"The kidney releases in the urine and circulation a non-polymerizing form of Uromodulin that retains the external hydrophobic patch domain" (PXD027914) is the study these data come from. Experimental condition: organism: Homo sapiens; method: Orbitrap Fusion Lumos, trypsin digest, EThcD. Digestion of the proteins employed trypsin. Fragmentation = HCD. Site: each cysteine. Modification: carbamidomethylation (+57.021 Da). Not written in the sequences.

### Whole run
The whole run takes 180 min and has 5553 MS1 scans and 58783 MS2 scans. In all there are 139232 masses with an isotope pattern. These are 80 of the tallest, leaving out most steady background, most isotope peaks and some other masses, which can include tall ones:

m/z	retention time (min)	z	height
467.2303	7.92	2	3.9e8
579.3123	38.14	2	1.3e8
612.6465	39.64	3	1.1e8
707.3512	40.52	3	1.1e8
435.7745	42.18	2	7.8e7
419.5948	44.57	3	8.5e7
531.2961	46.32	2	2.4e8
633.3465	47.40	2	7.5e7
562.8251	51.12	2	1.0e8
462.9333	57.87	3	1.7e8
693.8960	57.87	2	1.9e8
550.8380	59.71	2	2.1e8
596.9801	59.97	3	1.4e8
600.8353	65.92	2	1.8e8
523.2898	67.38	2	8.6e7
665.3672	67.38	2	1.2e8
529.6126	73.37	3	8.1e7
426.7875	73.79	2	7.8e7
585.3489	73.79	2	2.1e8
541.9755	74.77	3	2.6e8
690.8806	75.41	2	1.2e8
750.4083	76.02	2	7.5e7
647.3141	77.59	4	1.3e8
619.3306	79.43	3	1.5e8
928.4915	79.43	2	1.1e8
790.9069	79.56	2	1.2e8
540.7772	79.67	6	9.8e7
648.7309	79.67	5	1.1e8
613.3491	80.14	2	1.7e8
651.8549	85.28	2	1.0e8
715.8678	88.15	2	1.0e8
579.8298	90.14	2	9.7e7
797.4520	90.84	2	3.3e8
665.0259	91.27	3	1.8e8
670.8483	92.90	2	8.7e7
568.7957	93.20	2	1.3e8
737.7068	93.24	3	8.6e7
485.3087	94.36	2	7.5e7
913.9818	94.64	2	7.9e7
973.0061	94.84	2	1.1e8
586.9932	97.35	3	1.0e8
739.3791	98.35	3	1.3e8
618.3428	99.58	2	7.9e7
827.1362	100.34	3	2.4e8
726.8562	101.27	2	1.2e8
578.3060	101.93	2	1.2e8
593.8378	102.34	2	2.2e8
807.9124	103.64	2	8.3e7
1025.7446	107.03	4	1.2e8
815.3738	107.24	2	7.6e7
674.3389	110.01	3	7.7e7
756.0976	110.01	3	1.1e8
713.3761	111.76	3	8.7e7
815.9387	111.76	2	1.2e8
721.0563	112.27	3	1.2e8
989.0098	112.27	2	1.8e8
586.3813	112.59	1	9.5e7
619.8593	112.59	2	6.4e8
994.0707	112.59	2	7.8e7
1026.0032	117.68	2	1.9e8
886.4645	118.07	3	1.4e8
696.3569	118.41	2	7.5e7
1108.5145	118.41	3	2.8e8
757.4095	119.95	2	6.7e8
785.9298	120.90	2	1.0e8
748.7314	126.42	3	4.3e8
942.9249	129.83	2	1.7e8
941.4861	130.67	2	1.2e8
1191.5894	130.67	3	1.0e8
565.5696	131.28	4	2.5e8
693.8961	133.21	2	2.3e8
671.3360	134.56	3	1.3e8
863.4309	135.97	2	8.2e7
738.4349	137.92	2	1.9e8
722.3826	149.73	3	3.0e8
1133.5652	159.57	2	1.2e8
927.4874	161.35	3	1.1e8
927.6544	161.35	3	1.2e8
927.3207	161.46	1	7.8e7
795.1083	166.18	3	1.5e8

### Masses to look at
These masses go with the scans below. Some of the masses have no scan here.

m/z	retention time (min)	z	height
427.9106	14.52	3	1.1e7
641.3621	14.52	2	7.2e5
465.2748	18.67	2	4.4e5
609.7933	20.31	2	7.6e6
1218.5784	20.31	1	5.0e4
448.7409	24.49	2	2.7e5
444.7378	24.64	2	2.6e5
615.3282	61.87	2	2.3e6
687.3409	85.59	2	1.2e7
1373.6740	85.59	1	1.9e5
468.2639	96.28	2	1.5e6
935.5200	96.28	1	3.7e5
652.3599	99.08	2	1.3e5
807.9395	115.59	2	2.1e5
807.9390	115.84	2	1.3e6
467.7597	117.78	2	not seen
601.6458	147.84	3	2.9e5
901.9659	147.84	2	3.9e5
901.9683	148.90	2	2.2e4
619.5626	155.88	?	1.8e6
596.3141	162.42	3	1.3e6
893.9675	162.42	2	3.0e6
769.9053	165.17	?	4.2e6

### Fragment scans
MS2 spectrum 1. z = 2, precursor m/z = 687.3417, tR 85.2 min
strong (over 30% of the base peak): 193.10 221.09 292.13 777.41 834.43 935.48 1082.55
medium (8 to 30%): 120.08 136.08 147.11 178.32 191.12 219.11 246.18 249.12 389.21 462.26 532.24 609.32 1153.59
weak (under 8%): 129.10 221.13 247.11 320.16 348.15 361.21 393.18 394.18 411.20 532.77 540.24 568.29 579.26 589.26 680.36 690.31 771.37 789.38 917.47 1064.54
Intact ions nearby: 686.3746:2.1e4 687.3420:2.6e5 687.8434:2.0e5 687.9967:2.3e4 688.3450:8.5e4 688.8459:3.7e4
Fragment annotation: 147.11 y1 +K; 246.18 y2 +V; 361.21 y3 +D; 462.26 y4 +T; 609.32 y5 +F; 680.36 y6 +A; 777.41 y7 +P; 389.21 y7^2+; 834.43 y8 +G; 935.48 y9 +T; 1082.55 y10 +F; 1153.59 y11 +A; 221.09 b2 +GY; 292.13 b3 +A; 540.24 b5 +FT; 129.10 y1-H2O; 917.47 y9-H2O; 1064.54 y10-H2O; 532.77 y10-H2O^2+; 568.29 y11-H2O^2+; 579.26 b6-H2O; 193.10 a2; 191.12 int AF-CO; 219.11 int AF; 221.13 int FT-CO; 249.12 int FT; 320.16 int AFT; 532.24 int PAFTD; 120.08 immonium F; 136.08 immonium Y
Proposed peptides:
  GYAFTGPAFTDVK	firm, 99%

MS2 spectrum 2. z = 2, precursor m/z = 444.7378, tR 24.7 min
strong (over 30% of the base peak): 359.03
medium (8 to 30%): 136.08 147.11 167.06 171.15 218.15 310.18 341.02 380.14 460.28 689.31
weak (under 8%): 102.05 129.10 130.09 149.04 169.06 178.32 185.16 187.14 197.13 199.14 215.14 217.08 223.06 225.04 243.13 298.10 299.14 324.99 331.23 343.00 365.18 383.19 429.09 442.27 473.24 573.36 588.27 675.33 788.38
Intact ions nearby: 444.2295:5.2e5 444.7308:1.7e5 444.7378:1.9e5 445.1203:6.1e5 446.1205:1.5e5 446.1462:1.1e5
Fragment annotation: 147.11 y1 +K; 218.15 y2 +A; 331.23 y3 +I; 460.28 y4 +E; 573.36 y5 +I; 129.10 y1-H2O; 130.09 y1-NH3; 442.27 y4-H2O; 169.06 b2-H2O; 298.10 b3-H2O; 102.05 a1
Proposed peptides:
  EGEIEIAK	firm, 99%

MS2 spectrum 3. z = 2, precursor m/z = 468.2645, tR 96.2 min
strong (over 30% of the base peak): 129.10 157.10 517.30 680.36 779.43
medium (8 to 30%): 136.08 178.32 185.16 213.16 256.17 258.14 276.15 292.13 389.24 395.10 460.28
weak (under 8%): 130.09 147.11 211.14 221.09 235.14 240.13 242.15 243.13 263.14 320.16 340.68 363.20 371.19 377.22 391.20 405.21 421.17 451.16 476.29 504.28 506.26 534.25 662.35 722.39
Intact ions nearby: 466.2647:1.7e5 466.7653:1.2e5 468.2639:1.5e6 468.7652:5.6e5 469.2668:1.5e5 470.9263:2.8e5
Fragment annotation: 147.11 y1 +K; 276.15 y2 +E; 389.24 y3 +L; 460.28 y4 +A; 517.30 y5 +G; 680.36 y6 +Y; 340.68 y6^2+; 779.43 y7 +V; 157.10 b1 +[Carbamyl]-I; 256.17 b2 +V; 130.09 y1-NH3; 258.14 y2-H2O; 662.35 y6-H2O; 129.10 a1; 221.09 int YG; 235.14 int VY-CO; 242.15 int GAL; 243.13 int LE; 263.14 int VY; 292.13 int YGA; 320.16 int VYG; 371.19 int GALE; 391.20 int VYGA; 405.21 int YGAL; 136.08 immonium Y
Proposed peptides:
  [Carbamyl]-IVYGALEK	good, 90%

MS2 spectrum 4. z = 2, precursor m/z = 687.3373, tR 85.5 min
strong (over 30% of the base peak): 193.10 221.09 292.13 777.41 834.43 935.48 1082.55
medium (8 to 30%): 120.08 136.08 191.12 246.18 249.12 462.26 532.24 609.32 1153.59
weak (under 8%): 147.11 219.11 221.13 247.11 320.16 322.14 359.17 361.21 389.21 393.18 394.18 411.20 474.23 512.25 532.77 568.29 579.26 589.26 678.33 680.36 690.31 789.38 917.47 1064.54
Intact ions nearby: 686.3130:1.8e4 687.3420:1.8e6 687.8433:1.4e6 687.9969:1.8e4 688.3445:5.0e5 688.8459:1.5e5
Same precursor as scan 1 and at about the same time. The peaks in common include that scan's y5, y6, y7, y7^2+, y8, y9, y10 and y11.
Fragment annotation: 147.11 y1 +K; 246.18 y2 +V; 361.21 y3 +D; 462.26 y4 +T; 609.32 y5 +F; 680.36 y6 +A; 777.41 y7 +P; 389.21 y7^2+; 834.43 y8 +G; 935.48 y9 +T; 1082.55 y10 +F; 1153.59 y11 +A; 221.09 b2 +GY; 292.13 b3 +A; 917.47 y9-H2O; 1064.54 y10-H2O; 532.77 y10-H2O^2+; 568.29 y11-H2O^2+; 579.26 b6-H2O; 193.10 a2; 678.33 prec-H2O^2+; 191.12 int AF-CO; 219.11 int AF; 221.13 int FT-CO; 249.12 int FT; 320.16 int AFT; 532.24 int PAFTD; 120.08 immonium F; 136.08 immonium Y
Proposed peptides:
  GYAFTGPAFTDVK	good, 90%

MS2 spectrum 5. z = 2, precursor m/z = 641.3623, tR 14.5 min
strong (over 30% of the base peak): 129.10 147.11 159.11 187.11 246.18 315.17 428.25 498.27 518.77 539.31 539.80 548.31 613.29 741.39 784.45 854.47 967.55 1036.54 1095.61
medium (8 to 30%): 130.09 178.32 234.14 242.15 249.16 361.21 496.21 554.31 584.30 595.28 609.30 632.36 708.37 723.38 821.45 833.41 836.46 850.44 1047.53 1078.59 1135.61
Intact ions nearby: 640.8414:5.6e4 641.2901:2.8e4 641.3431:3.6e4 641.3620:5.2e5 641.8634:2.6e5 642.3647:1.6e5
Fragment annotation: 147.11 y1 +K; 246.18 y2 +V; 361.21 y3 +D; 498.27 y4 +H; 613.29 y5 +D; 741.39 y6 +K; 854.47 y7 +I; 967.55 y8 +L; 1095.61 y9 +Q; 548.31 y9^2+; 187.11 b2 +SV; 315.17 b3 +Q; 428.25 b4 +L; 784.45 b7 +IKD; 1036.54 b9 +HD; 518.77 b9^2+; 1135.61 b10 +V; 129.10 y1-H2O; 130.09 y1-NH3; 595.28 y5-H2O; 723.38 y6-H2O; 836.46 y7-H2O; 1078.59 y9-NH3; 539.31 y9-H2O^2+; 539.80 y9-NH3^2+; 159.11 a2; 632.36 prec-H2O^2+; 242.15 int QL; 496.21 int KDHD
Proposed peptides:
  SVQLIKDHDVK	firm, 99%

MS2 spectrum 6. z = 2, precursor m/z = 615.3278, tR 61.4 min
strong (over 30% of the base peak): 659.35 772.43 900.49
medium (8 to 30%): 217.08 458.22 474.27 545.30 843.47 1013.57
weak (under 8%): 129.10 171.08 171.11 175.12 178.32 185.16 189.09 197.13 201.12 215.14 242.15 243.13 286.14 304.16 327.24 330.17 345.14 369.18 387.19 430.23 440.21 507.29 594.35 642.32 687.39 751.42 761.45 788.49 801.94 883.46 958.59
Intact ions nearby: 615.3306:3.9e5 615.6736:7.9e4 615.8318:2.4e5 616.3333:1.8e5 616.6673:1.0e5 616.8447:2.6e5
Fragment annotation: 175.12 y1 +R; 304.16 y2 +E; 474.27 y4 +GL; 545.30 y5 +A; 659.35 y6 +N; 772.43 y7 +I; 843.47 y8 +A; 900.49 y9 +G; 1013.57 y10 +I; 507.29 y10^2+; 217.08 b2 +TD; 330.17 b3 +I; 387.19 b4 +G; 458.22 b5 +A; 642.32 y6-NH3; 883.46 y9-NH3; 369.18 b4-H2O; 440.21 b5-H2O; 189.09 a2; 430.23 a5; 171.11 int IG; 215.14 int LE-CO; 242.15 int IGA; 243.13 int LE; 286.14 int DIG
Proposed peptides:
  TDIGAINAGLER	firm, 99%

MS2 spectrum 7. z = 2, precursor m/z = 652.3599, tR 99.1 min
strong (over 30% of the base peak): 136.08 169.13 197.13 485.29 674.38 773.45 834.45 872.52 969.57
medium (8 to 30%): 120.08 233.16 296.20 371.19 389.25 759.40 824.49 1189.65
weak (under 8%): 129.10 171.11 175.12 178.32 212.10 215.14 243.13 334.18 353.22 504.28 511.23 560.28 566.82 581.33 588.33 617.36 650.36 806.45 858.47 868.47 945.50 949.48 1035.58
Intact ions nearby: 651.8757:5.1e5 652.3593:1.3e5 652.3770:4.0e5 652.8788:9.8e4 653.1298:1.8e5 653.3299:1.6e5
Fragment annotation: 511.23 y4; 834.45 y7 +PLL; 243.13 b2 +LE; 371.19 b3 +Q; 129.10 y1-H2O; 215.14 a2; 120.08 immonium F
Proposed peptides:
  LEQVPLLFCGK	good, 90%
Further peaks fit a co-eluting peptide: IGYPVVGIDTLR, 2+, precursor 651.87. Ions: 171.11 b2; 175.12 y1; 334.18 b3; 389.25 y3; 504.28 y4; 617.36 y5; 674.38 y6; 773.45 y7; 872.52 y8; 969.57 y9; 1189.65 y11

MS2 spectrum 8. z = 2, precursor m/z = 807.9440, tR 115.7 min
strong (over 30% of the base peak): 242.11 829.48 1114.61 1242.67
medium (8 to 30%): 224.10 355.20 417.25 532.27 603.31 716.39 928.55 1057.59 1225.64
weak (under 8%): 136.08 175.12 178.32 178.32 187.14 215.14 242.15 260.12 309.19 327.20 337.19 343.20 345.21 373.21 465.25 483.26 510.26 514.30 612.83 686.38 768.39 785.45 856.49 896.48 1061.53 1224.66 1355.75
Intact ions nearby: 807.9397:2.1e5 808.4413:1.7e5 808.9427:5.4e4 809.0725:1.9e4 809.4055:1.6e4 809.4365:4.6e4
Fragment annotation: 175.12 y1 +R; 417.25 y3 +LE; 532.27 y4 +D; 603.31 y5 +A; 716.39 y6 +L; 829.48 y7 +L; 928.55 y8 +V; 1057.59 y9 +E; 1114.61 y10 +G; 1242.67 y11 +Q; 1355.75 y12 +L; 260.12 b3 +GTT; 373.21 b4 +L; 1224.66 y11-H2O; 1225.64 y11-NH3; 612.83 y11-H2O^2+; 242.11 b3-H2O; 355.20 b4-H2O; 483.26 b5-H2O; 768.39 b8-H2O; 345.21 a4; 187.14 int TL-CO; 215.14 int TL; 242.15 int LQ; 343.20 int TLQ
Proposed peptides:
  GTTLQGEVLLADLER	good, 90%

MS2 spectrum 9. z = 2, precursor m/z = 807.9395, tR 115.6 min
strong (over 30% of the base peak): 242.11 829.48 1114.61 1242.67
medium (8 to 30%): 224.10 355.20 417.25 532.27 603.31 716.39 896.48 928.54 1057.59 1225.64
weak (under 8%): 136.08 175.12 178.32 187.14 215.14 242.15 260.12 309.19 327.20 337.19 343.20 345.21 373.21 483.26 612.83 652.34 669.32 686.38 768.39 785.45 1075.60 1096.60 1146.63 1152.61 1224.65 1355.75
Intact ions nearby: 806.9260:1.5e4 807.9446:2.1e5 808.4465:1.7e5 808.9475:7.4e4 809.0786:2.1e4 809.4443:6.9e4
Same precursor as scan 8 and at about the same time. The peaks in common include that scan's y5, y6, y7, y8, y9, y10, y11 and y12.
Fragment annotation: 175.12 y1 +R; 417.25 y3 +LE; 532.27 y4 +D; 603.31 y5 +A; 716.39 y6 +L; 829.48 y7 +L; 928.54 y8 +V; 1057.59 y9 +E; 1114.61 y10 +G; 1242.67 y11 +Q; 1355.75 y12 +L; 260.12 b3 +GTT; 373.21 b4 +L; 1096.60 y10-H2O; 1224.65 y11-H2O; 1225.64 y11-NH3; 612.83 y11-H2O^2+; 242.11 b3-H2O; 355.20 b4-H2O; 483.26 b5-H2O; 669.32 b7-H2O; 768.39 b8-H2O; 345.21 a4; 187.14 int TL-CO; 215.14 int TL; 242.15 int LQ; 343.20 int TLQ
Proposed peptides:
  GTTLQGEVLLADLER	firm, 99%

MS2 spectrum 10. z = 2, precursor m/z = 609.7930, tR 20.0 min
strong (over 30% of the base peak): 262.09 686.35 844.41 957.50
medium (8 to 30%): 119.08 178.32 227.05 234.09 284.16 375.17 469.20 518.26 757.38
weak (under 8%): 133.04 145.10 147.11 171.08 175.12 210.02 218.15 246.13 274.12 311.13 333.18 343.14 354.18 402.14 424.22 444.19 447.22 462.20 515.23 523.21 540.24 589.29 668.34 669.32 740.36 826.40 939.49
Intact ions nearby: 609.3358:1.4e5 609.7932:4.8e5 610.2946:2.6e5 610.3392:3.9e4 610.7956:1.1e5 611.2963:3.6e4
Fragment annotation: 147.11 y1 +K; 218.15 y2 +A; 333.18 y3 +D; 447.22 y4 +N; 518.26 y5 +A; 589.29 y6 +A; 686.35 y7 +P; 757.38 y8 +A; 844.41 y9 +S; 957.50 y10 +L; 262.09 b2 +TC; 375.17 b3 +L; 462.20 b4 +S; 668.34 y7-H2O; 669.32 y7-NH3; 740.36 y8-NH3; 826.40 y9-H2O; 939.49 y10-H2O; 444.19 b4-H2O; 515.23 b5-H2O; 234.09 a2; 246.13 int CL-CO; 274.12 int CL; 354.18 int PAAN; 469.20 int PAAND; 540.24 int PAANDA; 133.04 immonium C(cam)
Proposed peptides:
  TCLSAPAANDAK	firm, 99%

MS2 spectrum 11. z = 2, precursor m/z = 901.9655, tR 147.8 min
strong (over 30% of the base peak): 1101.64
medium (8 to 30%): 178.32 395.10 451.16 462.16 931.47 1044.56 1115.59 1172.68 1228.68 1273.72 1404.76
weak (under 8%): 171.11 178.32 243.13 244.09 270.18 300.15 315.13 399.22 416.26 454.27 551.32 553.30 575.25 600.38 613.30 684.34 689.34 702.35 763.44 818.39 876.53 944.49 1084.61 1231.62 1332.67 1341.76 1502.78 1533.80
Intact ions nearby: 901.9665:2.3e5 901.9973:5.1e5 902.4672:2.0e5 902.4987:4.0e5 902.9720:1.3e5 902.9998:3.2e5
Fragment annotation: 689.34 y6; 818.39 y7 +E; 931.47 y8 +L; 1044.56 y9 +L; 1115.59 y10 +A; 1228.68 y11 +L; 1341.76 y12 +I; 244.09 b2 +DQ; 315.13 b3 +A; 462.16 b4 +M[Oxidation]; 575.25 b5 +I; 300.15 int DLA
Proposed peptides:
  DQAM[Oxidation]ILALLEENDLAK	firm, 99%
Further peaks fit a co-eluting peptide: VGLEMTAPQIYALLQR, 2+, precursor 902.00. Ions: 270.18 b3; 399.22 b4; 416.26 y3; 600.38 y5; 702.35 b7; 763.44 y6; 876.53 y7; 1101.64 y9; 1172.68 y10; 1273.72 y11; 1404.76 y12; 1533.80 y13

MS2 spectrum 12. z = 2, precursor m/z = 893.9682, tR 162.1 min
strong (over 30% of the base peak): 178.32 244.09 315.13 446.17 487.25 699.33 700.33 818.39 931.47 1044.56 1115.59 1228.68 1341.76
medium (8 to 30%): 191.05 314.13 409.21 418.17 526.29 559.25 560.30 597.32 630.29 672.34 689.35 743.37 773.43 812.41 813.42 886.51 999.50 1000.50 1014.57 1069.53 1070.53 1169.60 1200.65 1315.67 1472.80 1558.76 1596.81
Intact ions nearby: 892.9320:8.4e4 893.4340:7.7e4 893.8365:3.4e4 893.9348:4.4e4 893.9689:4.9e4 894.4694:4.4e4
Relative to scan 11, the neutral mass is about 15.99 Da lighter. The peaks in common include that scan's b3, y6, y7, y8, y9, y10, y11 and y12. Shifted by that mass: that scan's b4 to 446.17, b5 to 559.25.
Fragment annotation: 560.30 y5; 689.35 y6 +E; 818.39 y7 +E; 931.47 y8 +L; 1044.56 y9 +L; 1115.59 y10 +A; 1228.68 y11 +L; 1341.76 y12 +I; 1472.80 y13 +M; 244.09 b2 +DQ; 315.13 b3 +A; 446.17 b4 +M; 559.25 b5 +I; 672.34 b6 +L; 743.37 b7 +A; 418.17 a4
Proposed peptides:
  DQAMILALLEENDLAK	firm, 99%
Further peaks fit a co-eluting peptide: VMGGEDWQLWIDALR, 2+, precursor 894.94. Ions: 773.43 y6; 886.51 y7; 1014.57 y8; 1200.65 y9; 1315.67 y10; 1558.76 y13

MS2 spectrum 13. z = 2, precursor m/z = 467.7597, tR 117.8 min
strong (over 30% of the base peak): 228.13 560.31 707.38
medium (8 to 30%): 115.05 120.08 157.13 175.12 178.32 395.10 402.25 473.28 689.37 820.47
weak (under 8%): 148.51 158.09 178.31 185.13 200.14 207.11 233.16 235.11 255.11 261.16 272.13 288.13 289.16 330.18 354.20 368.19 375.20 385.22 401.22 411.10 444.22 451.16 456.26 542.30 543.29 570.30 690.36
Fragment annotation: 175.12 y1 +R; 289.16 y2 +N; 402.25 y3 +L; 473.28 y4 +A; 560.31 y5 +S; 707.38 y6 +F; 354.20 y6^2+; 820.47 y7 +L; 115.05 b1 +[Carbamyl]-A; 228.13 b2 +L; 375.20 b3 +F; 158.09 y1-NH3; 272.13 y2-NH3; 385.22 y3-NH3; 456.26 y4-NH3; 542.30 y5-H2O; 543.29 y5-NH3; 689.37 y6-H2O; 690.36 y6-NH3; 444.22 b4-H2O; 200.14 a2; 157.13 int AL-CO; 185.13 int AL; 207.11 int FS-CO; 233.16 int LF-CO; 235.11 int FS; 261.16 int LF; 120.08 immonium F
Proposed peptides:
  [Carbamyl]-ALFSALNR	good, 90%

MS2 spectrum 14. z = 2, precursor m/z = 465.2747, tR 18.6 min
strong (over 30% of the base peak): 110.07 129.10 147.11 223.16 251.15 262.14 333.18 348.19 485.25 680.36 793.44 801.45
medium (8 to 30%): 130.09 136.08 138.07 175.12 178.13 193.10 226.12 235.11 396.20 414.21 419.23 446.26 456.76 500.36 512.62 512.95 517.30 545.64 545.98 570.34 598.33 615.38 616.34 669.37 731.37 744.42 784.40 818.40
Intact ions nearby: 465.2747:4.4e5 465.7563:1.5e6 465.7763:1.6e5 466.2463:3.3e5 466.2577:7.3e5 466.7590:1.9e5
Fragment annotation: 175.12 y1 +R; 500.36 y4 +LVL; 615.38 y5 +D; 744.42 y6 +E; 801.45 y7 +G; 456.76 prec-NH3^2+
Proposed peptides:
  KGEDLVLR	firm, 99%
Further peaks fit a co-eluting peptide: HLYALADK, 2+, precursor 465.76. Ions: 147.11 y1; 251.15 b2; 262.14 y2; 333.18 y3; 414.21 b3; 446.26 y4; 485.25 b4; 517.30 y5; 598.33 b5; 669.37 b6; 680.36 y6; 784.40 b7; 793.44 y7

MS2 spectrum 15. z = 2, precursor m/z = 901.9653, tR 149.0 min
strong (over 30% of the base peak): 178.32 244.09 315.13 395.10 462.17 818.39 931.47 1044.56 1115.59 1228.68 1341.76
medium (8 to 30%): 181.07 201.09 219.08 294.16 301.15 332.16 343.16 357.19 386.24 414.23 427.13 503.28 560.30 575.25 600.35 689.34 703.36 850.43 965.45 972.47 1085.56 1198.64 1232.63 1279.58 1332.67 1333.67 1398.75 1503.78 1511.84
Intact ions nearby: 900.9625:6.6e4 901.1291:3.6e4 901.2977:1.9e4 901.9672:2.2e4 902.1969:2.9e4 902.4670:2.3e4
Same precursor as scan 11. Shared peaks include that scan's b5, y6, y7, y8, y9, y10, y11 and y12.
Fragment annotation: 560.30 y5; 689.34 y6 +E; 818.39 y7 +E; 931.47 y8 +L; 1044.56 y9 +L; 1115.59 y10 +A; 1228.68 y11 +L; 1341.76 y12 +I; 244.09 b2 +DQ; 315.13 b3 +A; 462.17 b4 +M[Oxidation]; 575.25 b5 +I; 219.08 int AM[Oxidation]; 332.16 int AM[Oxidation]I; 343.16 int NDL
Proposed peptides:
  DQAM[Oxidation]ILALLEENDLAK	firm, 99%

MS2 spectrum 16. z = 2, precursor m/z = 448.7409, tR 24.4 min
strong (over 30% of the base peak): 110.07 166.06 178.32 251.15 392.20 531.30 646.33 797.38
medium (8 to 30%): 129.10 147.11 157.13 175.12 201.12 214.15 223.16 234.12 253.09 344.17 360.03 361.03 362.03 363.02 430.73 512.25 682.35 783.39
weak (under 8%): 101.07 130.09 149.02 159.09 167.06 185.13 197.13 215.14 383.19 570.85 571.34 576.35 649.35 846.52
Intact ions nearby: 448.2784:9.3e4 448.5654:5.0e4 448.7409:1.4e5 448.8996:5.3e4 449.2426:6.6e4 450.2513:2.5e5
Fragment annotation: 175.12 y1 +R; 531.30 y4 +GLW; 646.33 y5 +D; 783.39 y6 +H; 392.20 y6^2+; 251.15 b2 +IH; 344.17 y2-NH3; 383.19 y6-H2O^2+; 223.16 a2; 253.09 int HD; 110.07 immonium H; 159.09 immonium W
Proposed peptides:
  IHDGLWR	firm, 99%

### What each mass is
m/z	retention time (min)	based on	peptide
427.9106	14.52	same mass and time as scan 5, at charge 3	SVQLIKDHDVK
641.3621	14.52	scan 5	SVQLIKDHDVK
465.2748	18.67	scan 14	KGEDLVLR
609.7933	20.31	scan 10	TCLSAPAANDAK
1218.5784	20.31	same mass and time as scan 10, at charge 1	TCLSAPAANDAK
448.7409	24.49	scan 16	IHDGLWR
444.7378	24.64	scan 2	EGEIEIAK
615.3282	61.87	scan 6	TDIGAINAGLER
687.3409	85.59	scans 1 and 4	GYAFTGPAFTDVK
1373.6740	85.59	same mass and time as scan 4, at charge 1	GYAFTGPAFTDVK
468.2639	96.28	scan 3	[Carbamyl]-IVYGALEK
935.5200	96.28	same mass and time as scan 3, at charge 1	[Carbamyl]-IVYGALEK
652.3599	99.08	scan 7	LEQVPLLFCGK
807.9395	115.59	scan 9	GTTLQGEVLLADLER
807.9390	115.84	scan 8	GTTLQGEVLLADLER
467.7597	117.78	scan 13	[Carbamyl]-ALFSALNR
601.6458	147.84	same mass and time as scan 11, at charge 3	DQAM[Oxidation]ILALLEENDLAK
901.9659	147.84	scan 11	DQAM[Oxidation]ILALLEENDLAK
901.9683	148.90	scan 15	DQAM[Oxidation]ILALLEENDLAK
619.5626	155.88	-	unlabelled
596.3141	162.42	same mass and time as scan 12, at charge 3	DQAMILALLEENDLAK
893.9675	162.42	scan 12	DQAMILALLEENDLAK
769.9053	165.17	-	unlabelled